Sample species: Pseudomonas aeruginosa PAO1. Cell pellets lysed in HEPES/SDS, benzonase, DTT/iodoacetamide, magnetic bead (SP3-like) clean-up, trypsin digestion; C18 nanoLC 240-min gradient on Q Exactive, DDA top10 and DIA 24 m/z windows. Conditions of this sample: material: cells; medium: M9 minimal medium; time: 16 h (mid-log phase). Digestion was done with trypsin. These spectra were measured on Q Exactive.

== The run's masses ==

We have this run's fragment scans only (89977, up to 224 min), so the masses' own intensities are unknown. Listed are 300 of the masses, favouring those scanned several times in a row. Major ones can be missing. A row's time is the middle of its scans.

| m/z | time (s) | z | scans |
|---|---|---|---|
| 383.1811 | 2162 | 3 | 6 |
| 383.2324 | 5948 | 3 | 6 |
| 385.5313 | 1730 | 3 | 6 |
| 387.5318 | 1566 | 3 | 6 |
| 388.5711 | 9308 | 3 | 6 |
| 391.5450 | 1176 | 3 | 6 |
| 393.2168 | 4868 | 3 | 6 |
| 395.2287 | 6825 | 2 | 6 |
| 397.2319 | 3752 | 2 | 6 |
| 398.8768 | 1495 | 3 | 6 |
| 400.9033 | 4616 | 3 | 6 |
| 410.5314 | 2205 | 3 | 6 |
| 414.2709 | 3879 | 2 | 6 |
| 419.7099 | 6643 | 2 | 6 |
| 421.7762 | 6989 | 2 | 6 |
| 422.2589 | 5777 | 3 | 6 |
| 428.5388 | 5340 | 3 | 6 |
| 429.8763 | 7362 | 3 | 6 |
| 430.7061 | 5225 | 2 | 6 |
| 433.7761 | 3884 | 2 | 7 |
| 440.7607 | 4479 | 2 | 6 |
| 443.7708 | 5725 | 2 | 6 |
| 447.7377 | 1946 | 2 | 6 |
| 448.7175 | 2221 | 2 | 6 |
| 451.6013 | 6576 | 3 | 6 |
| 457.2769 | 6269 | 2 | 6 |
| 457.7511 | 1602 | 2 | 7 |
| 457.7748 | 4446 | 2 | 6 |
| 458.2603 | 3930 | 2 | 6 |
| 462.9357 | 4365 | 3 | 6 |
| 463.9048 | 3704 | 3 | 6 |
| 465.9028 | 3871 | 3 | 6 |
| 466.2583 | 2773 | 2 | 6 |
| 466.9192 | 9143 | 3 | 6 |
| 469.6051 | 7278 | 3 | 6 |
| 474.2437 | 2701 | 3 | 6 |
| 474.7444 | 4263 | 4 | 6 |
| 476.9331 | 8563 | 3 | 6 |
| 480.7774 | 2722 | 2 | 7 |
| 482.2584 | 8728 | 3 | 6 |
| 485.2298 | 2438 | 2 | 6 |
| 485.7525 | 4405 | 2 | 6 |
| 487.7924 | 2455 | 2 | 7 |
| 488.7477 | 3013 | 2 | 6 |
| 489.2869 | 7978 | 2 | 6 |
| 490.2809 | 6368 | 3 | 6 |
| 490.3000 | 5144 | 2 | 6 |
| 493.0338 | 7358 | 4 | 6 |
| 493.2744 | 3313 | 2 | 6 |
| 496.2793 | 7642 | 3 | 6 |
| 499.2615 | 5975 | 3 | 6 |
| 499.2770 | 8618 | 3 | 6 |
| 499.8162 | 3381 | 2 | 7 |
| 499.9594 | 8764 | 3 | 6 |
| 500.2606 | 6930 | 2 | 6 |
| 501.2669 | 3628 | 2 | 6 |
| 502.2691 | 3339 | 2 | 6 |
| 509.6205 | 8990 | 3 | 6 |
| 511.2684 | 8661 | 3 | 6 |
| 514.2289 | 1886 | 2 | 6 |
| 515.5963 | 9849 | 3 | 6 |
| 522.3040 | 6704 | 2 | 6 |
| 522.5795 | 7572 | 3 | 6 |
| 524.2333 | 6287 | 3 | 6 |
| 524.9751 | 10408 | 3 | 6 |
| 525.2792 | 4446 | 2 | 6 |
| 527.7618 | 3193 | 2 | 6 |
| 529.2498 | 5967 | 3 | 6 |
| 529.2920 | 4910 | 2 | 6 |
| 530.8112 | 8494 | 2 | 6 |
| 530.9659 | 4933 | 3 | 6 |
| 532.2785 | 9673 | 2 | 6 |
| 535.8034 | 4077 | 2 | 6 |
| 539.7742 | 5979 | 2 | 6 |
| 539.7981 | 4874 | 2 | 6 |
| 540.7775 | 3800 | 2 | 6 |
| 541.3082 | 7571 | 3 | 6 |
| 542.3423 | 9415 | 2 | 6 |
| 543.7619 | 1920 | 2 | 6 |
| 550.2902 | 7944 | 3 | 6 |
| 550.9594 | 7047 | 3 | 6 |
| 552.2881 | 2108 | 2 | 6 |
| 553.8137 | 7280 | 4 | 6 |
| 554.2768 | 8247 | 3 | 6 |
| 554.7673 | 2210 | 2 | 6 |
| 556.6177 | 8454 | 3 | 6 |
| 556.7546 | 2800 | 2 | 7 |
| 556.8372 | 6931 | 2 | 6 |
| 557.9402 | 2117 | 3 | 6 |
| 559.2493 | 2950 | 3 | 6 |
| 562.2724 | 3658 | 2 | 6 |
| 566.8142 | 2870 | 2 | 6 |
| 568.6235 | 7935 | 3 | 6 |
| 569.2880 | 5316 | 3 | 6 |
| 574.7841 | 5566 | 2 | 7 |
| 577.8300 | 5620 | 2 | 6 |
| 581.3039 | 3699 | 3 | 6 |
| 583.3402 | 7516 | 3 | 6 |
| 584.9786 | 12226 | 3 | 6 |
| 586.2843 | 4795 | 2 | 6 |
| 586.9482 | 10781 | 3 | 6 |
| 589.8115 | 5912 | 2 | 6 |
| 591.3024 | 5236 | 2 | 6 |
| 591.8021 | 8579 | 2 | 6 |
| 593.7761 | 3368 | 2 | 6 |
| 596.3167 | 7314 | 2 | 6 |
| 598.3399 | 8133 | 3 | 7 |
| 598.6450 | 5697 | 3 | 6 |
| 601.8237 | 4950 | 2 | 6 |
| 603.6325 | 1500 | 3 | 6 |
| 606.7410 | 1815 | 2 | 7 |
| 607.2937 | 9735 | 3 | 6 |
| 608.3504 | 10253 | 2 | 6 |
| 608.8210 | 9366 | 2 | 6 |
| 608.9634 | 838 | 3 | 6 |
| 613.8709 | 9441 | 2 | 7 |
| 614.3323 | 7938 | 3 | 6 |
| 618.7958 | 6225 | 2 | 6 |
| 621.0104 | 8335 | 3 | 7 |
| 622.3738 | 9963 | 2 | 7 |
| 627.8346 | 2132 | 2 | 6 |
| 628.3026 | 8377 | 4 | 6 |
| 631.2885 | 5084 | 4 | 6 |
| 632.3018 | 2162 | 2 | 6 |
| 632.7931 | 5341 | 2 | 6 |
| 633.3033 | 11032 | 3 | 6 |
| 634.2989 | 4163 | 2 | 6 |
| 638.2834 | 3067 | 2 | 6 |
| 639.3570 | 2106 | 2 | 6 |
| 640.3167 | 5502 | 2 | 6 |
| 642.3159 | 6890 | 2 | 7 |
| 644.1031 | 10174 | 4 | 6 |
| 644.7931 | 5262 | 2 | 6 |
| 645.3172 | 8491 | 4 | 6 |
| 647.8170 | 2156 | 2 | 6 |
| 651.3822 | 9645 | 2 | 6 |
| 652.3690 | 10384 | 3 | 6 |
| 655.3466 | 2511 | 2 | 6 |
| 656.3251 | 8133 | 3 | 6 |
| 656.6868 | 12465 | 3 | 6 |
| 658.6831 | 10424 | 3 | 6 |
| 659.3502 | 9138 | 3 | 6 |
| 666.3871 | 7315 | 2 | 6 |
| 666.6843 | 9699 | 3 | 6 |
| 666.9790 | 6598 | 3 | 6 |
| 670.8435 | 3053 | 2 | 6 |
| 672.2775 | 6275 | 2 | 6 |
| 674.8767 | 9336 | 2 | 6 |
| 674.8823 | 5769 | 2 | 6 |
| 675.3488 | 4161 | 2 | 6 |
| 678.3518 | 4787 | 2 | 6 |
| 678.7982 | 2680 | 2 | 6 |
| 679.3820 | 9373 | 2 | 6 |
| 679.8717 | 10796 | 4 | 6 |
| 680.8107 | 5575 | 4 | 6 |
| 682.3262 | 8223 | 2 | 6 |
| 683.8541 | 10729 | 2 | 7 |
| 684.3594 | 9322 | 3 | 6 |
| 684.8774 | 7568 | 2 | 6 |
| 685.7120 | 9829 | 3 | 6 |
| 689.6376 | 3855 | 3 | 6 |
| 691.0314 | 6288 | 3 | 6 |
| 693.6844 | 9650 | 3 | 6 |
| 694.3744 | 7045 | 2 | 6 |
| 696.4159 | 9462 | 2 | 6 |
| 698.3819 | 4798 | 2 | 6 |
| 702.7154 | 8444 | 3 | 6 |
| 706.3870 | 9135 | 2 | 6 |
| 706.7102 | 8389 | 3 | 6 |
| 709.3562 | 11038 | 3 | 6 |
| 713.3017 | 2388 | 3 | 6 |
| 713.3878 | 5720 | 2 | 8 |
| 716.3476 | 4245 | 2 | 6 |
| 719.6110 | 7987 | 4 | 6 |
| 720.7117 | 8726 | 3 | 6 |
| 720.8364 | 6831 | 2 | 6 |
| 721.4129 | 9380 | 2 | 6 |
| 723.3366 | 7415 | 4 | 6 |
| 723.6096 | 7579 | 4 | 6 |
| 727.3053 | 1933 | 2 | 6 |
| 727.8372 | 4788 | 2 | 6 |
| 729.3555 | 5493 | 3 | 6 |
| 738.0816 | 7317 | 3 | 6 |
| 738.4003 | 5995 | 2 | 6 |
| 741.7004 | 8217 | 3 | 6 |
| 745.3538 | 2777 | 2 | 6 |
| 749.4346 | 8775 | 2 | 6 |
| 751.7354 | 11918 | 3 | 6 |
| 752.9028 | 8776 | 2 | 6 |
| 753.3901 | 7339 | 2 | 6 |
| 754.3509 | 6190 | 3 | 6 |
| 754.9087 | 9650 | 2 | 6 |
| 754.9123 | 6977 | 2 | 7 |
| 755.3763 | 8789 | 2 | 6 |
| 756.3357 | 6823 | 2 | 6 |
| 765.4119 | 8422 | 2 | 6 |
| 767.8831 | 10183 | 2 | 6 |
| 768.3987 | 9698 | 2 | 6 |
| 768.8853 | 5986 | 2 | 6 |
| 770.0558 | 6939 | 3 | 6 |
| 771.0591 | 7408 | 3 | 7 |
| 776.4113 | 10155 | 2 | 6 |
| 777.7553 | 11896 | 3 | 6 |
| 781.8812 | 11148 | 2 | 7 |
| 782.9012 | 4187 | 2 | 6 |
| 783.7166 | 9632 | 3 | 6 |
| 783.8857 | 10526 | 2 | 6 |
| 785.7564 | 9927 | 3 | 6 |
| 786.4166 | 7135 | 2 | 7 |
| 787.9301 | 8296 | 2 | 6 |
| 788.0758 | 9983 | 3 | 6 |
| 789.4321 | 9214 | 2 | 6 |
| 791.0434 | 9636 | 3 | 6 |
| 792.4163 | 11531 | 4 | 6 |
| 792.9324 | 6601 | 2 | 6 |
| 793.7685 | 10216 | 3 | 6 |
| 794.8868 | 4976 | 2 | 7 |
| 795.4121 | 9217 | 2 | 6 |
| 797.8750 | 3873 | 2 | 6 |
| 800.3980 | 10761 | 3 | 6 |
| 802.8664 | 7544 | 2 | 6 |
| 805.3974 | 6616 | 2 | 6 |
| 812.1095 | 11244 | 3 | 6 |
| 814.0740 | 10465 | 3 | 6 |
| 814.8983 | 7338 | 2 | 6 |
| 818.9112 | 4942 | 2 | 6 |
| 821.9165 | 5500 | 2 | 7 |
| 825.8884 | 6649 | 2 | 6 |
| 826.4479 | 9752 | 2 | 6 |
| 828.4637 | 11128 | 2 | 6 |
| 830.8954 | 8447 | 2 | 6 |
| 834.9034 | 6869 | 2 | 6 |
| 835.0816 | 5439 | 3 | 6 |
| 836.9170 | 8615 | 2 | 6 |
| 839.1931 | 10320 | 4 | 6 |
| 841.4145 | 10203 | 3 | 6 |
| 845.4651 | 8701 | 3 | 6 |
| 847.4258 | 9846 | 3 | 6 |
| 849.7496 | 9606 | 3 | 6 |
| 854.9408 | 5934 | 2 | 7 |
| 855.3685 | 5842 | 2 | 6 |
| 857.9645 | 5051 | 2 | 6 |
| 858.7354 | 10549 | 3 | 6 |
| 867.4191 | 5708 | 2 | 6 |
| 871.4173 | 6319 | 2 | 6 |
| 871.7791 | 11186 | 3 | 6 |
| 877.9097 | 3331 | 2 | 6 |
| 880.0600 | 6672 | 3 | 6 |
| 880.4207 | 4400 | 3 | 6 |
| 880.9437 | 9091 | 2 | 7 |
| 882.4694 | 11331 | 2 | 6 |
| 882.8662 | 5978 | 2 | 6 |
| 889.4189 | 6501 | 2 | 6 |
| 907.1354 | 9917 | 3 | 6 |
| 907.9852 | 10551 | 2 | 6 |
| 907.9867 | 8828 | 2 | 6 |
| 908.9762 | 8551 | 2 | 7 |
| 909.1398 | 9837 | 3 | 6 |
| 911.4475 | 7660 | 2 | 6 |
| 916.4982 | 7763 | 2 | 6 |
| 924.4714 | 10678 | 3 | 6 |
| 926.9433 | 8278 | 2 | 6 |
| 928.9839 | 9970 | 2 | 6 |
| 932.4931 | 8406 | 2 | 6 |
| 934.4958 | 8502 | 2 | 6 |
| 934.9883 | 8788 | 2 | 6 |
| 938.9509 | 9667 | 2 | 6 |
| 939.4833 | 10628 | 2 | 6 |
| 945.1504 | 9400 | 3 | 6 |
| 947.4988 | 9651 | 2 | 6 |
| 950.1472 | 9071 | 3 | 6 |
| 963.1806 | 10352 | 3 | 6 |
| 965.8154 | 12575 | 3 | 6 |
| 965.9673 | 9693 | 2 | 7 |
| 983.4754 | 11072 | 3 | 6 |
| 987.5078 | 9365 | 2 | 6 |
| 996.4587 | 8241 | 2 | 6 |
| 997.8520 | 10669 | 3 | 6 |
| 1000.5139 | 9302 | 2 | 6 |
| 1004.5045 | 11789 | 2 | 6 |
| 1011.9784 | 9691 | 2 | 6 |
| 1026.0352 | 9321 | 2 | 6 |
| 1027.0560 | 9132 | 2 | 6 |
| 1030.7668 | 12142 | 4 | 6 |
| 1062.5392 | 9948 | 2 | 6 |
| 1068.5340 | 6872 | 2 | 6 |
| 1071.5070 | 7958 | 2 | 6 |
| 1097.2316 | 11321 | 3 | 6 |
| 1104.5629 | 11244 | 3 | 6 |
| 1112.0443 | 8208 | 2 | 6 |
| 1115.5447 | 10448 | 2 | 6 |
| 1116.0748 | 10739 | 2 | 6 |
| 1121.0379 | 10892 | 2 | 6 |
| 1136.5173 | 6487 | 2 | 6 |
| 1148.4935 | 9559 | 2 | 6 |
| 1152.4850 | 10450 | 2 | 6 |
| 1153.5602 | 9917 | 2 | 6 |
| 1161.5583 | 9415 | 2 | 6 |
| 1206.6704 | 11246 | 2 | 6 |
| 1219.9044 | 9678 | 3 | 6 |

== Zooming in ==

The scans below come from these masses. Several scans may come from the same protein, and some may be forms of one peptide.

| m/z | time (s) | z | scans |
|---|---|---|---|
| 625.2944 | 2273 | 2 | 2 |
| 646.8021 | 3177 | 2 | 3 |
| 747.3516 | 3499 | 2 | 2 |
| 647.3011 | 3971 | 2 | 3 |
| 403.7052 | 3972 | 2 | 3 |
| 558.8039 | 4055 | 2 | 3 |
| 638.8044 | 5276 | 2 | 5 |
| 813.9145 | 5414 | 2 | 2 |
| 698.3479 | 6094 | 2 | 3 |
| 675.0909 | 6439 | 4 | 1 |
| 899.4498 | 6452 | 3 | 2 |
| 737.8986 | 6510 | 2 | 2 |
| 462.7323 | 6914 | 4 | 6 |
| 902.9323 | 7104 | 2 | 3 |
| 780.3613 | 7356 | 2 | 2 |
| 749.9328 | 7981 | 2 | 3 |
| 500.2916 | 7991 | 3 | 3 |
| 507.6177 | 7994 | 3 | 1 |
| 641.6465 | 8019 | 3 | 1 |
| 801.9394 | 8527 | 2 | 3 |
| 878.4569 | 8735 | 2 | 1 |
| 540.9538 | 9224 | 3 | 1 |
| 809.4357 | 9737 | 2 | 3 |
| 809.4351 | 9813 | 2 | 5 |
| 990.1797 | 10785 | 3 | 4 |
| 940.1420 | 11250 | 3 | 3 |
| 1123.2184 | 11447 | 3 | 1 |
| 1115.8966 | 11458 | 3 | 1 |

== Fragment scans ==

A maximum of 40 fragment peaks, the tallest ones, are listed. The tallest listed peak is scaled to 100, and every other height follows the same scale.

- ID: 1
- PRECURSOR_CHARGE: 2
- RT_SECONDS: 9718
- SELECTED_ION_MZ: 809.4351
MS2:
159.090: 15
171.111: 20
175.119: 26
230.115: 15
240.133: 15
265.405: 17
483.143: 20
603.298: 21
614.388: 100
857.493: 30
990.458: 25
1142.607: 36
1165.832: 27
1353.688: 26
Top hit: VASAFGIDGWPVTAVK (probable, 90%)
Protein: Beta-ketoacyl-[acyl-carrier-protein] synthase FabY (fabY, Q9HU15)
Fragment ions: 159.09 = imm(W), 171.11 = b2, 230.12 = int ASA, 240.13 = b3-H2O, 614.39 = y6, 857.49 = y8, 1142.61 = y11

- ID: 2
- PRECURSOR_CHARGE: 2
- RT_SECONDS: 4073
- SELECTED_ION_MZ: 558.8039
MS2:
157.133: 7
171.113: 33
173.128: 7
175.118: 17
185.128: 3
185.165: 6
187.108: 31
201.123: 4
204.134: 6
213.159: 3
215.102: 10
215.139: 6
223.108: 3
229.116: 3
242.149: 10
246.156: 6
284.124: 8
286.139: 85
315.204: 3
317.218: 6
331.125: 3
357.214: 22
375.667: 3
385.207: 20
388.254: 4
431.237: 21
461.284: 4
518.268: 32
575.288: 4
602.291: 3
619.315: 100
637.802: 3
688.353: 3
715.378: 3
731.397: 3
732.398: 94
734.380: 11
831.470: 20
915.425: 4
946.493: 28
Top hit: GIDVITSGQAR (secure, 99%)
Protein: Beta-ketoacyl-[acyl-carrier-protein] synthase FabY (fabY, Q9HU15)
Fragment ions: 171.11 = b2, 175.12 = y1, 185.17 = int VI-CO, 187.11 = int DV-CO, 201.12 = int ID-CO, 213.16 = int VI, 215.10 = int DV, 215.14 = int IT, 229.12 = int ID, 246.16 = y2, 286.14 = b3, 357.21 = a4, 385.21 = b4, 431.24 = y4, 518.27 = y5, 602.29 = y6-NH3, 619.32 = y6, 715.38 = y7-NH3, 732.40 = y7, 831.47 = y8, 946.49 = y9

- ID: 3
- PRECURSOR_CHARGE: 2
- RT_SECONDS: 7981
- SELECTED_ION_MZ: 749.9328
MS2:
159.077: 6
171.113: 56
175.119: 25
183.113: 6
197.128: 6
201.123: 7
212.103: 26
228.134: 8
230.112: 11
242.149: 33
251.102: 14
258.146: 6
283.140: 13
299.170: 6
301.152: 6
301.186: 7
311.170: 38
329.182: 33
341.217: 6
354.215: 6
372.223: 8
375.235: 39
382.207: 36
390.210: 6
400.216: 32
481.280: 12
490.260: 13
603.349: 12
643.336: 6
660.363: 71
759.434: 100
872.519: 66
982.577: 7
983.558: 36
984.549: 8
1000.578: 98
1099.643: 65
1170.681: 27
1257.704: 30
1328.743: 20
Top hit: AVASAVQIVGLDTVR (secure, 99%)
Protein: Beta-ketoacyl-[acyl-carrier-protein] synthase FabY (fabY, Q9HU15)
Fragment ions: 159.08 = int AS, 171.11 = b2, 175.12 = y1, 183.11 = int TV-H2O, 201.12 = int TV, 212.10 = int ASA-H2O, 228.13 = int VQ, 230.11 = int ASA, 242.15 = b3, 258.15 = int VAS, 299.17 = int AVQ, 301.19 = a4, 311.17 = b4-H2O, 329.18 = b4, 341.22 = int VQI, 372.22 = a5, 375.24 = y3, 382.21 = b5-H2O, 400.22 = b5, 481.28 = b6-H2O, 490.26 = y4, 603.35 = y5, 643.34 = y6-NH3, 660.36 = y6, 759.43 = y7, 872.52 = y8, 982.58 = y9-H2O, 983.56 = y9-NH3, 1000.58 = y9, 1099.64 = y10, 1170.68 = y11, 1257.70 = y12, 1328.74 = y13

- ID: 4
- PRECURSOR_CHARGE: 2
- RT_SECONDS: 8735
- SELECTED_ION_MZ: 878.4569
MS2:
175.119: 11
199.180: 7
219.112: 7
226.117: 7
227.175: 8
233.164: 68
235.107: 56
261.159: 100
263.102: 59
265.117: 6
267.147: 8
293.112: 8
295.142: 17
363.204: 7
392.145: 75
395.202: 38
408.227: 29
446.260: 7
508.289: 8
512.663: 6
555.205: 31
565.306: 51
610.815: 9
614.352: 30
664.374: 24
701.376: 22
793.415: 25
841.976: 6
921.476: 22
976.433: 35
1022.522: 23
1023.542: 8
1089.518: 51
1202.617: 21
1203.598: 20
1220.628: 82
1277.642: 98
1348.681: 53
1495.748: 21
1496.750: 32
Top hit: IFFAGPTTQEVGIGYR (secure, 99%)
Protein: Probable TonB-dependent receptor (PA3268, Q9HYX3)
Fragment ions: 175.12 = y1, 219.11 = int FA, 226.12 = int AGP, 233.16 = a2, 261.16 = b2, 267.15 = int FF-CO, 295.14 = int FF, 395.20 = y3, 408.23 = b3, 508.29 = y4, 565.31 = y5, 610.82 = y11^2+, 664.37 = y6, 793.42 = y7, 921.48 = y8, 1022.52 = y9, 1202.62 = y11-H2O, 1203.60 = y11-NH3, 1220.63 = y11, 1277.64 = y12, 1348.68 = y13, 1495.75 = y14, 1496.75 = y14 isotope
Apparently also in the isolation window: DFEYIIC[Carbamidomethyl]DSPAGIEK (2+), giving 263.10 = b2, 392.15 = b3, 446.26 = y4, 555.21 = b4, 614.35 = y6, 701.38 = y7, 976.43 = y9, 1089.52 = y10

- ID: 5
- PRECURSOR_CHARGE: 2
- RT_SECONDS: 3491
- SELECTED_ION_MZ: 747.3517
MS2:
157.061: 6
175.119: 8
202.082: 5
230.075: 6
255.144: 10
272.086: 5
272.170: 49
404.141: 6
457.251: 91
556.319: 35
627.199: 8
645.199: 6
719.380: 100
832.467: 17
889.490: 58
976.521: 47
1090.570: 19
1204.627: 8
Top hit: SSDNNSGIYVGQPR (uncertain, 50%); alternatively SSDNNSGLYVGQPR (uncertain, 50%)
I/L variants: identical fragment masses.
Protein: Probable TonB-dependent receptor (PA3268, Q9HYX3)
Fragment ions under the best match: 157.06 = b2-H2O, 175.12 = y1, 202.08 = int NS, 230.08 = int DN, 255.14 = y2-NH3, 272.09 = b3-H2O, 272.17 = y2, 404.14 = b4, 457.25 = y4, 556.32 = y5, 719.38 = y6, 832.47 = y7, 889.49 = y8, 976.52 = y9, 1090.57 = y10

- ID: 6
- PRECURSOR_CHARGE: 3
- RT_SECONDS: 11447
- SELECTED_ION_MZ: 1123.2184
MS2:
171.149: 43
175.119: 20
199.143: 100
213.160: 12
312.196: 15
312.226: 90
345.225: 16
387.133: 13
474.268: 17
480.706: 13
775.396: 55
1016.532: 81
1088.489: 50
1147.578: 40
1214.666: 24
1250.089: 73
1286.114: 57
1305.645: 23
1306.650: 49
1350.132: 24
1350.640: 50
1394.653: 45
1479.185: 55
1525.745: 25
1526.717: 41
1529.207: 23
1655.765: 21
Top hit: VVIVGNSEAPILPEC[Carbamidomethyl]IEGYSAMGALATEEGLR, carrying a sodium ion in place of a proton (+21.982 Da) at an undetermined site (uncertain, 40%); alternatively none of these (uncertain, 60%)
Protein: Beta-ketoacyl-[acyl-carrier-protein] synthase FabY (fabY, Q9HU15), if the peptide is right
Fragment ions: 171.15 = a2, 175.12 = y1, 199.14 = b2, 213.16 = int VI, 312.23 = b3, 345.23 = y3, 474.27 = y4, 775.40 = y7, 1016.53 = y10, 1088.49 = y20^2+, 1147.58 = y11, 1250.09 = y23^2+, 1305.65 = y13, 1350.13 = y25^2+, 1350.64 = y25^2+ isotope, 1479.19 = y28^2+, 1525.75 = y15

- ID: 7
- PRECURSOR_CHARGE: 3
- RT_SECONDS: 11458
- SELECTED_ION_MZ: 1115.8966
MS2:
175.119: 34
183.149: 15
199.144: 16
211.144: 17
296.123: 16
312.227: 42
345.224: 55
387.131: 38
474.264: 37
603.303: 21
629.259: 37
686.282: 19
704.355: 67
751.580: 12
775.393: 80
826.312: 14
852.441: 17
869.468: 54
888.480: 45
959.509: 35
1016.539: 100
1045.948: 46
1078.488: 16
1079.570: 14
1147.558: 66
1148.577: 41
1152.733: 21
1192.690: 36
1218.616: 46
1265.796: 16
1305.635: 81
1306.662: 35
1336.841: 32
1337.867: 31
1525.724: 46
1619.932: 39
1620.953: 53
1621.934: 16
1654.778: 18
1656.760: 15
Top hit: VVIVGNSEAPILPEC[Carbamidomethyl]IEGYSAMGALATEEGLR (secure, 99%)
Protein: Beta-ketoacyl-[acyl-carrier-protein] synthase FabY (fabY, Q9HU15)
Fragment ions: 175.12 = y1, 183.15 = int PI-CO, 199.14 = b2, 211.14 = int PI, 312.23 = b3, 345.22 = y3, 387.13 = int PEC[Carbamidomethyl], 474.26 = y4, 603.30 = y5, 629.26 = int PEC[Carbamidomethyl]IE, 686.28 = int PEC[Carbamidomethyl]IEG, 704.36 = y6, 775.39 = y7, 852.44 = b9-NH3, 869.47 = b9, 888.48 = y8, 959.51 = y9, 1016.54 = y10, 1147.56 = y11, 1192.69 = b12, 1218.62 = y12, 1305.64 = y13, 1525.72 = y15, 1654.78 = y16

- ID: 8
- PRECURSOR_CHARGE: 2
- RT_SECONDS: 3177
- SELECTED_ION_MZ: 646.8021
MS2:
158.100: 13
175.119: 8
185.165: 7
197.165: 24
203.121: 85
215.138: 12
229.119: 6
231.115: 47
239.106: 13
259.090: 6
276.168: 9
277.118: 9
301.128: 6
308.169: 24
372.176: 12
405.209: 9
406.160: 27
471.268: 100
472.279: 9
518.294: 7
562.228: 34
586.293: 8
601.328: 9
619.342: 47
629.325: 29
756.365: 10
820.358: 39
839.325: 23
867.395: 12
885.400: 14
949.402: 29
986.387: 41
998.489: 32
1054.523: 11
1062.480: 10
Top hit: MVIESM[Oxidation]DPQAR (secure, 99%)
Protein: Beta-ketoacyl-[acyl-carrier-protein] synthase FabY (fabY, Q9HU15)
Fragment ions: 175.12 = y1, 203.12 = a2, 231.12 = b2, 471.27 = y4, 586.29 = y5, 756.37 = y7-CH4SO, 820.36 = y7, 885.40 = y8-CH4SO, 949.40 = y8, 998.49 = y9-CH4SO, 1062.48 = y9

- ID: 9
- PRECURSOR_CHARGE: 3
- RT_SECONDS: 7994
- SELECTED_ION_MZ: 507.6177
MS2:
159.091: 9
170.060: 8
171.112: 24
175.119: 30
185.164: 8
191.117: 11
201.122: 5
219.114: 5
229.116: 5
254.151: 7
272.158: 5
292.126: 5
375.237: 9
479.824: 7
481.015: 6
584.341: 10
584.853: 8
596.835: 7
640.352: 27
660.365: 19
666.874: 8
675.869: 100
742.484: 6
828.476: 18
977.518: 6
Top hit: AVASAVQIVGLDTVR with a sodium ion in place of a proton (+21.982 Da); the site is not settled (uncertain, 40%); alternatively none of these (uncertain, 60%)
Protein: Beta-ketoacyl-[acyl-carrier-protein] synthase FabY (fabY, Q9HU15), if the peptide is right
Fragment ions: 171.11 = b2, 175.12 = y1, 201.12 = int TV, 375.24 = y3, 596.84 = y11^2+, 640.35 = y12^2+, 675.87 = y13^2+

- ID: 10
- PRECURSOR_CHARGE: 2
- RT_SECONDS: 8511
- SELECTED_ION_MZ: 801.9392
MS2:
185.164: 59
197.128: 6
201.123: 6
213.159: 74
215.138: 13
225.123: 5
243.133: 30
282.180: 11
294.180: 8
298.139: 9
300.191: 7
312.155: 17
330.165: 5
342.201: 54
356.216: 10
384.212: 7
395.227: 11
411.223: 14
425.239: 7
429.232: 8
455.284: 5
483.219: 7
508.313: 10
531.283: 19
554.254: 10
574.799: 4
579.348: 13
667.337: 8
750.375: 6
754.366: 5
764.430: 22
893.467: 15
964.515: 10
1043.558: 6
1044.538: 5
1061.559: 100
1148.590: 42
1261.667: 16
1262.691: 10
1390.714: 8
Top hit: VLELSPAEGQALTFK (secure, 99%)
Protein: Beta-ketoacyl-[acyl-carrier-protein] synthase FabY (fabY, Q9HU15)
Fragment ions: 185.16 = a2, 197.13 = int LT-H2O, 201.12 = int LS, 213.16 = b2, 215.14 = int LT, 225.12 = int LE-H2O, 243.13 = int LE, 294.18 = y2, 298.14 = int PAE, 312.16 = int ELS-H2O, 330.17 = int ELS, 342.20 = b3, 356.22 = int LEL, 395.23 = y3, 455.28 = b4, 483.22 = int PAEGQ, 508.31 = y4, 531.28 = y10^2+, 554.25 = int PAEGQA, 574.80 = y11^2+, 579.35 = y5, 764.43 = y7, 893.47 = y8, 964.52 = y9, 1043.56 = y10-H2O, 1044.54 = y10-NH3, 1061.56 = y10, 1148.59 = y11, 1261.67 = y12, 1390.71 = y13

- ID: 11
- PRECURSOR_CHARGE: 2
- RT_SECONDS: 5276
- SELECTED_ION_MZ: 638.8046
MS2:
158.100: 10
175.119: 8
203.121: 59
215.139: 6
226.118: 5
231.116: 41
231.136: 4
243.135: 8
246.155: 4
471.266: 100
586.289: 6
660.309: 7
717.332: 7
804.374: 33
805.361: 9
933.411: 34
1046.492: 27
Compared with scan 8, the neutral mass is about 15.99 Da lighter. Recurring here: that scan's b2, y1, y4 and y5. Moved by the same mass: that scan's y8 to 933.41, y9 to 1046.49.
Top hit: MVIESMDPQAR (secure, 99%)
Protein: Beta-ketoacyl-[acyl-carrier-protein] synthase FabY (fabY, Q9HU15)
Fragment ions: 175.12 = y1, 203.12 = a2, 215.14 = int IE-CO, 226.12 = int PQ, 231.12 = b2, 243.14 = int IE, 246.16 = y2, 471.27 = y4, 586.29 = y5, 717.33 = y6, 933.41 = y8, 1046.49 = y9

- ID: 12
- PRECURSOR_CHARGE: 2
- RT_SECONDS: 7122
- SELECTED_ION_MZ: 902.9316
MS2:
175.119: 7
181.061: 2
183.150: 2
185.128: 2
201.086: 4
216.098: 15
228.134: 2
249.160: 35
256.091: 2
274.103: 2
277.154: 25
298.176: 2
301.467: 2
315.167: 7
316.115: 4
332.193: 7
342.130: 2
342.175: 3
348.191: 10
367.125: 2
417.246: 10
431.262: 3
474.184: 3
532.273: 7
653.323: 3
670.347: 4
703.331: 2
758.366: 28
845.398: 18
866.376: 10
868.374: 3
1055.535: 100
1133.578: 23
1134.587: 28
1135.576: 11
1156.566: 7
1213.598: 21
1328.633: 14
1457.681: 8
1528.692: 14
Top hit: YLAEDGTPLSPEDIER (secure, 99%)
Protein: Beta-ketoacyl-[acyl-carrier-protein] synthase FabY (fabY, Q9HU15)
Fragment ions: 175.12 = y1, 185.13 = int LA, 201.09 = int AE, 249.16 = a2, 256.09 = int DGT-H2O, 274.10 = int DGT, 277.15 = b2, 298.18 = int PLS, 316.12 = int AED, 342.13 = int PED, 348.19 = b3, 417.25 = y3, 532.27 = y4, 758.37 = y6, 845.40 = y7, 1055.54 = y9, 1213.60 = y11, 1328.63 = y12, 1457.68 = y13, 1528.69 = y14
Apparently also in the isolation window: SQVQNIPYAELEVGQK (2+), giving 216.10 = b2, 315.17 = b3, 332.19 = y3, 431.26 = y4, 670.35 = b6, 1133.58 = y10

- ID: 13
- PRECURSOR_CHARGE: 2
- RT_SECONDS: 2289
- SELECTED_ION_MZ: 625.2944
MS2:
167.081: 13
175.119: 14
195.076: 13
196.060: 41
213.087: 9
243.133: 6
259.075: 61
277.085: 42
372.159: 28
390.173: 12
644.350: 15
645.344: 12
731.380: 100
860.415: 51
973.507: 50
Top hit: EM[Oxidation]LESGAQNVR (secure, 99%)
Protein: Probable TonB-dependent receptor (PA3268, Q9HYX3)
Fragment ions: 175.12 = y1, 213.09 = b2-CH4SO, 243.13 = int LE, 259.08 = b2-H2O, 277.09 = b2, 372.16 = b3-H2O, 390.17 = b3, 644.35 = y6, 731.38 = y7, 860.42 = y8, 973.51 = y9

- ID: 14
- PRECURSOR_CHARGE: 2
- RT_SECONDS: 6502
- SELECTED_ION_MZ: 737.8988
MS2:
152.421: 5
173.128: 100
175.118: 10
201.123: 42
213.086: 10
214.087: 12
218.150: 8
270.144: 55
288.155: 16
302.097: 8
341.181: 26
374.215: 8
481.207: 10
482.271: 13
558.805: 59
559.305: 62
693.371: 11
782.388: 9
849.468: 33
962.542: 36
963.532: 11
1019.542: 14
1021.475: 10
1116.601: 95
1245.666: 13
Top hit: SISAPGPGNYLTVAK (probable, 90%)
Protein: Beta-ketoacyl-[acyl-carrier-protein] synthase FabY (fabY, Q9HU15)
Fragment ions: 173.13 = a2, 201.12 = b2, 218.15 = y2, 270.14 = b3-H2O, 288.16 = b3, 341.18 = b4-H2O, 558.81 = y11^2+, 559.31 = y11^2+ isotope, 1019.54 = y10, 1116.60 = y11

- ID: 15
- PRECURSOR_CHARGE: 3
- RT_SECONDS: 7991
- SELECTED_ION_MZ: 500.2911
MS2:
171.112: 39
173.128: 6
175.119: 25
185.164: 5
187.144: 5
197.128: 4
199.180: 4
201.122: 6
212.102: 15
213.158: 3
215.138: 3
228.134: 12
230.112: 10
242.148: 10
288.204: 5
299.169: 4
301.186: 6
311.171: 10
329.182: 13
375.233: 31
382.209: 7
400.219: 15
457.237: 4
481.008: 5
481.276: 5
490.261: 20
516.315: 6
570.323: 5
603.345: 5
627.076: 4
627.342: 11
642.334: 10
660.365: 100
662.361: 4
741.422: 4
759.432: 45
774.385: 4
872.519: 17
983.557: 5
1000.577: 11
Same neutral mass as scan 3, in a different charge state and at about the same time. Recurring here: scan 3's y1, y3, y4, y5, y6, y7, y8 and y9.
Top hit: AVASAVQIVGLDTVR (secure, 99%)
Protein: Beta-ketoacyl-[acyl-carrier-protein] synthase FabY (fabY, Q9HU15)
Fragment ions: 171.11 = b2, 173.13 = int TV-CO, 175.12 = y1, 185.16 = int IV-CO, 201.12 = int TV, 212.10 = int ASA-H2O, 213.16 = int IV, 228.13 = int VQ, 230.11 = int ASA, 242.15 = b3, 299.17 = int AVQ, 301.19 = a4, 311.17 = b4-H2O, 329.18 = b4, 375.23 = y3, 382.21 = b5-H2O, 400.22 = b5, 481.28 = b6-H2O, 490.26 = y4, 603.35 = y5, 627.34 = b7, 660.37 = y6, 741.42 = y7-H2O, 759.43 = y7, 872.52 = y8, 983.56 = y9-NH3, 1000.58 = y9

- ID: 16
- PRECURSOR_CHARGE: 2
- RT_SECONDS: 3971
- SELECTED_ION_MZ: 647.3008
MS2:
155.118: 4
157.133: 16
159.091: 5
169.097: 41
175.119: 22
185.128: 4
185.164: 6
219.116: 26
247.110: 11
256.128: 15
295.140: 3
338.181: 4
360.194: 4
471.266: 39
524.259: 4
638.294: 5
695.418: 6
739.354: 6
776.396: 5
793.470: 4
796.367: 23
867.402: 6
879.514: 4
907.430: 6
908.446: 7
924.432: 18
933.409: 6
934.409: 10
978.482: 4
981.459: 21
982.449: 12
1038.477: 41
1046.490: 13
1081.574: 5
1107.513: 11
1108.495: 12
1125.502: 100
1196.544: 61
Top hit: PASGGGAGSQWYR (probable, 90%)
Fragment ions: 159.09 = imm(W), 169.10 = b2, 175.12 = y1, 256.13 = b3, 295.14 = b4-H2O, 338.18 = y2, 524.26 = y3, 638.29 = precursor-H2O^2+, 739.35 = y5, 796.37 = y6, 867.40 = y7, 924.43 = y8, 981.46 = y9, 1038.48 = y10, 1107.51 = y11-H2O, 1108.50 = y11-NH3, 1125.50 = y11, 1196.54 = y12

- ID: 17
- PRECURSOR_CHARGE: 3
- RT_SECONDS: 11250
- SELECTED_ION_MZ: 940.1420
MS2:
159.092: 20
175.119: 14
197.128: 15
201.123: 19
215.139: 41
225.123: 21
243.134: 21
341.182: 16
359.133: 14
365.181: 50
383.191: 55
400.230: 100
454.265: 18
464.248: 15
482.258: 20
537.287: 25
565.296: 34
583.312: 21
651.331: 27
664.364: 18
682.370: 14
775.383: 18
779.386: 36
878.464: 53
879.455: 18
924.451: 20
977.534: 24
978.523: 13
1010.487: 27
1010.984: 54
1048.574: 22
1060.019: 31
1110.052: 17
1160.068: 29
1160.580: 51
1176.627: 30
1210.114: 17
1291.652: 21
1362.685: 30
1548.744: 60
Top hit: ELGTVTVVGDWLGEADQAVVQNHPGAR (secure, 99%)
Protein: Probable TonB-dependent receptor (PA3268, Q9HYX3)
Fragment ions: 159.09 = imm(W), 175.12 = y1, 201.12 = int TV, 215.14 = a2, 225.12 = b2-H2O, 243.13 = b2, 359.13 = int GDW, 383.19 = b4-H2O, 400.23 = y4, 482.26 = b5-H2O, 537.29 = y5, 583.31 = b6-H2O, 651.33 = y6, 682.37 = b7-H2O, 779.39 = y7, 878.46 = y8, 924.45 = y17^2+, 977.53 = y9, 1010.49 = y19^2+, 1010.98 = y19^2+ isotope, 1048.57 = y10, 1060.02 = y20^2+, 1160.07 = y22^2+, 1160.58 = y22^2+ isotope, 1176.63 = y11, 1210.11 = b23^2+, 1291.65 = y12, 1362.69 = y13, 1548.74 = y15

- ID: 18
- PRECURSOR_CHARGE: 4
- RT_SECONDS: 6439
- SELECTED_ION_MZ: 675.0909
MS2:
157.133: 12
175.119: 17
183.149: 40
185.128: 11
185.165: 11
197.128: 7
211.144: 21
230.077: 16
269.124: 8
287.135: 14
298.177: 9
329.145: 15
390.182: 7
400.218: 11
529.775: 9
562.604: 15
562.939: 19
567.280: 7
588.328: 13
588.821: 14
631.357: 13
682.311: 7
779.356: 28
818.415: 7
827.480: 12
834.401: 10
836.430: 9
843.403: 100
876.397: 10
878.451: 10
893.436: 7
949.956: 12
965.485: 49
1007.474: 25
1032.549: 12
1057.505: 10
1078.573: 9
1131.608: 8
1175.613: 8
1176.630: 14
Top hit: ASQLALVDNVPTVRPGSDGHTYQDR via the M+1 peak (probable, 90%)
Protein: Probable TonB-dependent receptor (PA3268, Q9HYX3)
Fragment ions: 175.12 = y1, 269.12 = b3-H2O, 287.14 = b3, 298.18 = int VPT, 329.15 = int VDN, 400.22 = b4, 562.60 = y15^3+, 562.94 = y15^3+ isotope, 682.31 = y5, 834.40 = y15-H2O^2+, 843.40 = y15^2+, 876.40 = y7, 949.96 = y17^2+, 1007.47 = y18^2+

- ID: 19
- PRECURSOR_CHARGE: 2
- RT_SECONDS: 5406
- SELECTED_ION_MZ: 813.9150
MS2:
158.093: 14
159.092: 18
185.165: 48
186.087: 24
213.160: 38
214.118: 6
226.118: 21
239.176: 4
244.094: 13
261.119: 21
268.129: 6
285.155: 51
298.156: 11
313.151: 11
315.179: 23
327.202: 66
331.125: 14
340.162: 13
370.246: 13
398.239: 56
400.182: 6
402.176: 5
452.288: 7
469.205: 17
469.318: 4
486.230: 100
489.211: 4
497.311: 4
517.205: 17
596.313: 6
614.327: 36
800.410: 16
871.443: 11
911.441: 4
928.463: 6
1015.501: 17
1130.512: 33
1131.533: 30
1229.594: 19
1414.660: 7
Top hit: LVNAVDSGAWKPQNQ (secure, 99%)
Protein: Curli production assembly/transport component CsgG (PA0045, Q9I787)
Fragment ions: 158.09 = int NA-CO, 159.09 = imm(W), 185.17 = a2, 186.09 = int NA, 213.16 = b2, 214.12 = int VN, 226.12 = int PQ, 244.09 = y2-NH3, 261.12 = y2, 285.16 = int VNA, 315.18 = int WK, 327.20 = b3, 331.13 = int DSGA, 340.16 = int PQN, 370.25 = a4, 398.24 = b4, 400.18 = int NAVD, 402.18 = int SGAW, 469.21 = y4-NH3, 486.23 = y4, 497.31 = b5, 614.33 = y5, 800.41 = y6, 871.44 = y7, 911.44 = y8-NH3, 928.46 = y8, 1015.50 = y9, 1130.51 = y10, 1229.59 = y11, 1414.66 = y13

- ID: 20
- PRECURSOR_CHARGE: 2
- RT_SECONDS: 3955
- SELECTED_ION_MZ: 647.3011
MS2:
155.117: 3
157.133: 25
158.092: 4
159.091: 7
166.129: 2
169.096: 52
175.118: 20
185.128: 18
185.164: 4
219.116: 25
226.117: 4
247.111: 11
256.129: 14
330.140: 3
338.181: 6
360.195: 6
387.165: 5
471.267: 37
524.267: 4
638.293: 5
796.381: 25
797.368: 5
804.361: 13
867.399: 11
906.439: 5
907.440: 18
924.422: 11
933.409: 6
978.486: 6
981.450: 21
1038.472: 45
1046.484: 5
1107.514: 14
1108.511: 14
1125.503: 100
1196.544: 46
Same precursor as scan 16 and at about the same time. The peaks in common include that scan's y1, y2, y7, y8, y9, y10, y11 and y12.
Top hit: PASGGGAGSQWYR (probable, 90%)
Fragment ions: 158.09 = y1-NH3, 159.09 = imm(W), 169.10 = b2, 175.12 = y1, 256.13 = b3, 338.18 = y2, 638.29 = precursor-H2O^2+, 867.40 = y7, 924.42 = y8, 981.45 = y9, 1038.47 = y10, 1125.50 = y11, 1196.54 = y12

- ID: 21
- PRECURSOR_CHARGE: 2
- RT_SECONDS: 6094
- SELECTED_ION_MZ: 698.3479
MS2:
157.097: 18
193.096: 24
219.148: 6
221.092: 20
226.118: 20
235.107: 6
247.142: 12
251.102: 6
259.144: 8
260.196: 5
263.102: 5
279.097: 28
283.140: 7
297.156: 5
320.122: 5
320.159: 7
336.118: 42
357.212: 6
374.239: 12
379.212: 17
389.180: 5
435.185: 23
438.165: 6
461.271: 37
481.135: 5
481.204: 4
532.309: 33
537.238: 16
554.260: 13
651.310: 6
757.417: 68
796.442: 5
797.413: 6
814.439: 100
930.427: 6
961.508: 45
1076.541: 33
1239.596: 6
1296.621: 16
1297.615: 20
Top hit: VGYDFGPQASNLK (secure, 99%)
Protein: Probable TonB-dependent receptor (PA3268, Q9HYX3)
Fragment ions: 157.10 = b2, 193.10 = int GY-CO, 221.09 = int GY, 226.12 = int PQ, 235.11 = int DF-CO, 251.10 = int YD-CO, 260.20 = y2, 263.10 = int DF, 279.10 = int YD, 283.14 = int GPQ, 297.16 = int PQA, 320.12 = int DFG, 320.16 = b3, 336.12 = int GYD, 357.21 = y3-NH3, 374.24 = y3, 379.21 = y7^2+, 435.19 = b4, 461.27 = y4, 532.31 = y5, 757.42 = y7, 797.41 = y8-NH3, 814.44 = y8, 961.51 = y9, 1076.54 = y10, 1239.60 = y11, 1296.62 = y12, 1297.62 = y12 isotope

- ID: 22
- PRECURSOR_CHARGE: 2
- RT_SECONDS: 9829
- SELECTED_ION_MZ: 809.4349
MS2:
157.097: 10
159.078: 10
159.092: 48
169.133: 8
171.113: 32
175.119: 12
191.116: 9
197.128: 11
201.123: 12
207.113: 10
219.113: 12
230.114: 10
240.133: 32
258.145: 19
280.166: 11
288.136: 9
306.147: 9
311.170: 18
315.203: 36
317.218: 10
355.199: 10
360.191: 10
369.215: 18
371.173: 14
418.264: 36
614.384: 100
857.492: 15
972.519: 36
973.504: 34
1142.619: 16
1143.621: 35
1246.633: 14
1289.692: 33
Same precursor as scan 1, but 2 min later. Shared peaks include that scan's b2, y6, y8 and y11.
Top hit: VASAFGIDGWPVTAVK (secure, 99%)
Protein: Beta-ketoacyl-[acyl-carrier-protein] synthase FabY (fabY, Q9HU15)
Fragment ions: 159.08 = int AS, 159.09 = imm(W), 169.13 = int PV-CO, 171.11 = b2, 191.12 = int AF-CO, 197.13 = int PV, 201.12 = int VT, 219.11 = int AF, 230.11 = int ASA, 240.13 = b3-H2O, 258.15 = b3, 288.14 = int SAF-H2O, 306.15 = int SAF, 311.17 = b4-H2O, 317.22 = y3, 369.22 = int PVTA, 418.26 = y4, 614.38 = y6, 857.49 = y8, 972.52 = y9, 1142.62 = y11, 1289.69 = y12

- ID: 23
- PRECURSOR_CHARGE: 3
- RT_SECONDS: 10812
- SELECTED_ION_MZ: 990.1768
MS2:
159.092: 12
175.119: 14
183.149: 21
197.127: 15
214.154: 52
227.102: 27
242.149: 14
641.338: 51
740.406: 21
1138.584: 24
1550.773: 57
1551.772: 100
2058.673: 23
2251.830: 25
Top hit: QLPEPLPANWSIAPAEDGEVLVSIHER via the M+1 peak (uncertain, 55%); alternatively none of these (uncertain, 45%)
Protein: Beta-ketoacyl-[acyl-carrier-protein] synthase FabY (fabY, Q9HU15), if the peptide is right
Fragment ions: 159.09 = imm(W), 175.12 = y1, 214.15 = a2, 227.10 = int PE, 242.15 = b2, 641.34 = y5, 740.41 = y6, 1550.77 = y14, 1551.77 = y14 isotope

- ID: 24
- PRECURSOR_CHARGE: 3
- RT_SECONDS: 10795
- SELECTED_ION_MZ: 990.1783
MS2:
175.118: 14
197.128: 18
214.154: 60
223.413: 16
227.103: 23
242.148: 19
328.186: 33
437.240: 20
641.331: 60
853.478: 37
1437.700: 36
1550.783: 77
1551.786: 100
Top hit: QLPEPLPANWSIAPAEDGEVLVSIHER via the M+1 peak (uncertain, 60%); alternatively none of these (uncertain, 40%)
Protein: Beta-ketoacyl-[acyl-carrier-protein] synthase FabY (fabY, Q9HU15), if the peptide is right
Fragment ions: 175.12 = y1, 214.15 = a2, 227.10 = int PE, 242.15 = b2, 437.24 = int LPEP, 641.33 = y5, 853.48 = y7, 1550.78 = y14, 1551.79 = y14 isotope

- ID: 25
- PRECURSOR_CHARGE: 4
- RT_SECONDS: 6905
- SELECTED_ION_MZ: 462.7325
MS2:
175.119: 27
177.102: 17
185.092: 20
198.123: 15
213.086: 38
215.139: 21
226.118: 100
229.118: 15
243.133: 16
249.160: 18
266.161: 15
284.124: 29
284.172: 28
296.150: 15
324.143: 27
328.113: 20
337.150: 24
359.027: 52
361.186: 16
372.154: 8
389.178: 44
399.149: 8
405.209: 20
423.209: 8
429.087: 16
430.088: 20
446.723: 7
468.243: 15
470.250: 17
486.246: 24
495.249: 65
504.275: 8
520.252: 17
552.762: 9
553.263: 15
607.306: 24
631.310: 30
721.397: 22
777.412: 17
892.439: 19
Top hit: IEPQYLDPDAVHWHK (secure, 99%)
Protein: Beta-ketoacyl-[acyl-carrier-protein] synthase FabY (fabY, Q9HU15)
Fragment ions: 215.14 = a2, 243.13 = b2, 266.16 = y2-H2O, 284.12 = int PDA, 284.17 = y2, 328.11 = int DPD, 389.18 = int PQY, 399.15 = int DPDA, 405.21 = int QYL, 423.21 = int VHW, 446.72 = y7^2+, 468.24 = b4, 470.25 = y3, 486.25 = y8-H2O^2+, 495.25 = y8^2+, 520.25 = int PDAVH, 552.76 = y9^2+, 607.31 = y4, 631.31 = b5, 777.41 = y6, 892.44 = y7

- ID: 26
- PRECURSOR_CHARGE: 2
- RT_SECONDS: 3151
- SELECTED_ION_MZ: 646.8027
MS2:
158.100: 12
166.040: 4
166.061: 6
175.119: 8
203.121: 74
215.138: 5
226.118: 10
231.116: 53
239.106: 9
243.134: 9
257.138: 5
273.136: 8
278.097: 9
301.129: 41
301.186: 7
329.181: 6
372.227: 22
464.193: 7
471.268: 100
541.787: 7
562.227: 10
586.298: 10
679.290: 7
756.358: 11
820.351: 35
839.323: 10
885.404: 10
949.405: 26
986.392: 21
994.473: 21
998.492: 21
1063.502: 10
Same precursor as scan 8 and at about the same time. Shared peaks include that scan's b2, y1, y4, y5 and y8.
Top hit: MVIESM[Oxidation]DPQAR (secure, 99%)
Protein: Beta-ketoacyl-[acyl-carrier-protein] synthase FabY (fabY, Q9HU15)
Fragment ions: 175.12 = y1, 203.12 = a2, 215.14 = int IE-CO, 226.12 = int PQ, 231.12 = b2, 243.13 = int IE, 471.27 = y4, 586.30 = y5, 885.40 = y8-CH4SO, 949.41 = y8, 998.49 = y9-CH4SO
Apparently also in the isolation window: VAHFC[Carbamidomethyl]SMC[Carbamidomethyl]GPK (2+), giving 301.19 = y3, 679.29 = y6, 839.32 = y7, 986.39 = y8

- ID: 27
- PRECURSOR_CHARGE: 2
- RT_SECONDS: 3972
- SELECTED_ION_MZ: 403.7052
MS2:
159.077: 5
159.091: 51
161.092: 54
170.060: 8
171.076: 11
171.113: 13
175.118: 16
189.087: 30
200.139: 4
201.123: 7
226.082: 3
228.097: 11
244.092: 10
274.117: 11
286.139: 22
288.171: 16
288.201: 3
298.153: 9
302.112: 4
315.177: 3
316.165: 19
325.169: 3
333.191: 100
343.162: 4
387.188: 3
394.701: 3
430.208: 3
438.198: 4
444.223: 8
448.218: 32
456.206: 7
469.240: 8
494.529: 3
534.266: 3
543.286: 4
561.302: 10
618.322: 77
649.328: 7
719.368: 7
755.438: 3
Top hit: STGIDWK (secure, 99%)
Protein: Beta-ketoacyl-[acyl-carrier-protein] synthase FabY (fabY, Q9HU15)
Fragment ions: 159.08 = int TG, 159.09 = imm(W), 161.09 = a2, 171.08 = b2-H2O, 171.11 = int GI, 189.09 = b2, 228.10 = b3-H2O, 274.12 = int DW-CO, 286.14 = int GID, 302.11 = int DW, 316.17 = y2-NH3, 333.19 = y2, 387.19 = int TGID, 394.70 = precursor-H2O^2+, 430.21 = y3-H2O, 448.22 = y3, 456.21 = b5-H2O, 543.29 = y4-H2O, 561.30 = y4, 618.32 = y5, 719.37 = y6

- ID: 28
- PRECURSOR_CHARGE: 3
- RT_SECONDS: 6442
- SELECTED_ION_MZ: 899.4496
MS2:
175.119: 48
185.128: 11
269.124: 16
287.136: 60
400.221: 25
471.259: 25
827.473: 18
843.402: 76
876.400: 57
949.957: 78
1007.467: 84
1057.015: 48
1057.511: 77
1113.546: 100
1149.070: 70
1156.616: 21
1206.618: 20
Top hit: ASQLALVDNVPTVRPGSDGHTYQDR (probable, 90%)
Protein: Probable TonB-dependent receptor (PA3268, Q9HYX3)
Fragment ions: 175.12 = y1, 185.13 = int LA, 269.12 = b3-H2O, 287.14 = b3, 400.22 = b4, 471.26 = b5, 843.40 = y15^2+, 876.40 = y7, 949.96 = y17^2+, 1007.47 = y18^2+, 1057.02 = y19^2+, 1057.51 = y19^2+ isotope, 1113.55 = y20^2+, 1149.07 = y21^2+

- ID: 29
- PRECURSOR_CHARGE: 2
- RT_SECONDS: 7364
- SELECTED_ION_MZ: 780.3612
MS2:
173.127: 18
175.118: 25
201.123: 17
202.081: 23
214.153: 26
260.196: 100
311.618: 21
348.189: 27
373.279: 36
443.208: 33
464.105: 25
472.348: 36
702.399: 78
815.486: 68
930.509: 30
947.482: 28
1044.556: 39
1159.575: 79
Top hit: DGNNDNDIDDVLLK (secure, 99%)
Protein: Probable TonB-dependent receptor (PA3268, Q9HYX3)
Fragment ions: 260.20 = y2, 373.28 = y3, 443.21 = int IDDV, 472.35 = y4, 702.40 = y6, 815.49 = y7, 930.51 = y8, 1044.56 = y9, 1159.58 = y10

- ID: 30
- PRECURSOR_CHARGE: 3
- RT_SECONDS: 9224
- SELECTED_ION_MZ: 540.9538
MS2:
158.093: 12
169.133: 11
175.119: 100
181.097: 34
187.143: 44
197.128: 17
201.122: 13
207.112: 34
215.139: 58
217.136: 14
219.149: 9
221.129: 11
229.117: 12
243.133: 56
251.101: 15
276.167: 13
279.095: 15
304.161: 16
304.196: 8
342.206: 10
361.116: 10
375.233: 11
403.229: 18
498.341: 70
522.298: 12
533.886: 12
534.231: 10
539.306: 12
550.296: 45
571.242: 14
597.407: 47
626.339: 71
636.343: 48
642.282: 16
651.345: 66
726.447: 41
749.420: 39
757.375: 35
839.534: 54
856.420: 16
Top hit: YGPQNVGGVINFVTR (probable, 90%)
Protein: Probable TonB-dependent receptor (PA3268, Q9HYX3)
Fragment ions: 158.09 = y1-NH3, 175.12 = y1, 276.17 = y2, 375.23 = y3, 522.30 = y4, 636.34 = y5, 642.28 = b6-NH3, 749.42 = y6

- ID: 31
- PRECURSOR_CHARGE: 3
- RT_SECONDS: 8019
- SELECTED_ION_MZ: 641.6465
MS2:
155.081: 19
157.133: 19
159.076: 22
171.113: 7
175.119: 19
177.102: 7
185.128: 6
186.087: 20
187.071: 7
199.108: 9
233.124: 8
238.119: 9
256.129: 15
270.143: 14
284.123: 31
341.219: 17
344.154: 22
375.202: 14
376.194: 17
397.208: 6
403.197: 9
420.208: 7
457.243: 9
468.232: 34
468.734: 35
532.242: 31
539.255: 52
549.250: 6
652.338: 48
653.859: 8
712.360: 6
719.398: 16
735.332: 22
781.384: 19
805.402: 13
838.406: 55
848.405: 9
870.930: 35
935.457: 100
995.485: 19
Top hit: SAGQLPTGFEPGELYNSR (secure, 99%)
Protein: Beta-ketoacyl-[acyl-carrier-protein] synthase FabY (fabY, Q9HU15)
Fragment ions: 155.08 = int PG, 159.08 = b2, 171.11 = int PT-CO, 175.12 = y1, 186.09 = int GQ, 187.07 = int GE, 199.11 = int PT, 238.12 = int PTG-H2O, 256.13 = int PTG, 284.12 = int EPG, 344.15 = b4, 376.19 = y3, 397.21 = int PGEL, 403.20 = int PTGF, 457.24 = b5, 468.23 = y8^2+, 468.73 = y8^2+ isotope, 532.24 = int PTGFE, 539.26 = y4, 652.34 = y5, 712.36 = b8, 781.38 = y6, 838.41 = y7, 935.46 = y8

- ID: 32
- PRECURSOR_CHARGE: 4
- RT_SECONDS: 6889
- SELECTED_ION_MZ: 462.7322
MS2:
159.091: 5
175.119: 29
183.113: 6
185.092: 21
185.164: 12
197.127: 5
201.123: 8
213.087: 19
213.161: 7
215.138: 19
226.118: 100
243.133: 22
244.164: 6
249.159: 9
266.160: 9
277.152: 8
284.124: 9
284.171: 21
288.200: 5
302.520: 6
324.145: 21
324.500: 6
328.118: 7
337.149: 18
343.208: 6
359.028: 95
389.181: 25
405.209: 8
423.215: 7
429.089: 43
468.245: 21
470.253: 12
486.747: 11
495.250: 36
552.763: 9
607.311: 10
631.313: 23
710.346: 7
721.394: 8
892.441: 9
Same precursor as scan 25 and at about the same time. Shared peaks include scan 25's b4, b5, y2, y3, y4, y7, y8^2+ and y9^2+.
Top hit: IEPQYLDPDAVHWHK (secure, 99%)
Protein: Beta-ketoacyl-[acyl-carrier-protein] synthase FabY (fabY, Q9HU15)
Fragment ions: 159.09 = imm(W), 215.14 = a2, 243.13 = b2, 266.16 = y2-H2O, 284.12 = int PDA, 284.17 = y2, 389.18 = int PQY, 423.22 = int VHW, 468.25 = b4, 470.25 = y3, 495.25 = y8^2+, 552.76 = y9^2+, 607.31 = y4, 631.31 = b5, 892.44 = y7

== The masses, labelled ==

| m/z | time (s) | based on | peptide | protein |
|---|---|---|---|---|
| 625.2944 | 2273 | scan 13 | EM[Oxidation]LESGAQNVR | Probable TonB-dependent receptor (Q9HYX3) |
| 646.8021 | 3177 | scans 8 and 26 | MVIESM[Oxidation]DPQAR | fabY |
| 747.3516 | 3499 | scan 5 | SSDNNSGIYVGQPR (I or L uncertain) | Probable TonB-dependent receptor (Q9HYX3) |
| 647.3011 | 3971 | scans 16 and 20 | PASGGGAGSQWYR | - |
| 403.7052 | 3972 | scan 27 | STGIDWK | fabY |
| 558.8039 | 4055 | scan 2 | GIDVITSGQAR | fabY |
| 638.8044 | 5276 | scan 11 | MVIESMDPQAR | fabY |
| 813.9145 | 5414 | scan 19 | LVNAVDSGAWKPQNQ | Curli production assembly/transport component CsgG (Q9I787) |
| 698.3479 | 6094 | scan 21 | VGYDFGPQASNLK | Probable TonB-dependent receptor (Q9HYX3) |
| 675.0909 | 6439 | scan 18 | ASQLALVDNVPTVRPGSDGHTYQDR via the M+1 peak | Probable TonB-dependent receptor (Q9HYX3) |
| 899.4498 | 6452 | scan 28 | ASQLALVDNVPTVRPGSDGHTYQDR | Probable TonB-dependent receptor (Q9HYX3) |
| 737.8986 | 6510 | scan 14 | SISAPGPGNYLTVAK | fabY |
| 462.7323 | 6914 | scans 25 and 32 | IEPQYLDPDAVHWHK | fabY |
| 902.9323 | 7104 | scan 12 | YLAEDGTPLSPEDIER | fabY |
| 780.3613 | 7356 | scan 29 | DGNNDNDIDDVLLK | Probable TonB-dependent receptor (Q9HYX3) |
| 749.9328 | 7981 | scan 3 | AVASAVQIVGLDTVR | fabY |
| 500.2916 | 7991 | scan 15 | AVASAVQIVGLDTVR | fabY |
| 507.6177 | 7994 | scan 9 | AVASAVQIVGLDTVR + a sodium ion in place of a proton (+21.982 Da) (site open) (only a guess) | fabY, if the peptide is right |
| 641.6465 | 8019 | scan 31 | SAGQLPTGFEPGELYNSR | fabY |
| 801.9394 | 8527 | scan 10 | VLELSPAEGQALTFK | fabY |
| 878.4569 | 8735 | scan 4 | IFFAGPTTQEVGIGYR | Probable TonB-dependent receptor (Q9HYX3) |
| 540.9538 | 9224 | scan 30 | YGPQNVGGVINFVTR | Probable TonB-dependent receptor (Q9HYX3) |
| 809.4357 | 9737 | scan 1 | VASAFGIDGWPVTAVK | fabY |
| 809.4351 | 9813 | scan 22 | VASAFGIDGWPVTAVK | fabY |
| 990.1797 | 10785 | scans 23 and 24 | QLPEPLPANWSIAPAEDGEVLVSIHER via the M+1 peak (uncertain) | fabY, if the peptide is right |
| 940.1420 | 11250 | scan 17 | ELGTVTVVGDWLGEADQAVVQNHPGAR | Probable TonB-dependent receptor (Q9HYX3) |
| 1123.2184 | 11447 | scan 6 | VVIVGNSEAPILPEC[Carbamidomethyl]IEGYSAMGALATEEGLR, carrying a sodium ion in place of a proton (+21.982 Da) at an undetermined site (only a guess) | fabY, if the peptide is right |
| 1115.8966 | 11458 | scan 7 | VVIVGNSEAPILPEC[Carbamidomethyl]IEGYSAMGALATEEGLR | fabY |

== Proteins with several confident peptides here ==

- Scans 1, 2, 3, 7, 8, 10, 11, 12, 14, 15, 22, 25, 26, 27, 31 and 32: 11 peptides of Beta-ketoacyl-[acyl-carrier-protein] synthase FabY (fabY, Q9HU15). These scans cover residues 28-38, 59-74, 89-118, 164-181, 200-206, 291-333, 397-426 and 452-467 of its 634 residues. Scans 6, 9, 23 and 24 may belong here too.
- Scans 4, 5, 13, 17, 18, 21, 28, 29 and 30: 8 peptides of Probable TonB-dependent receptor (PA3268, Q9HYX3). These scans cover residues 31-57, 64-74, 156-170, 224-237, 347-362, 372-396, 669-681 and 698-711 of its 721 residues.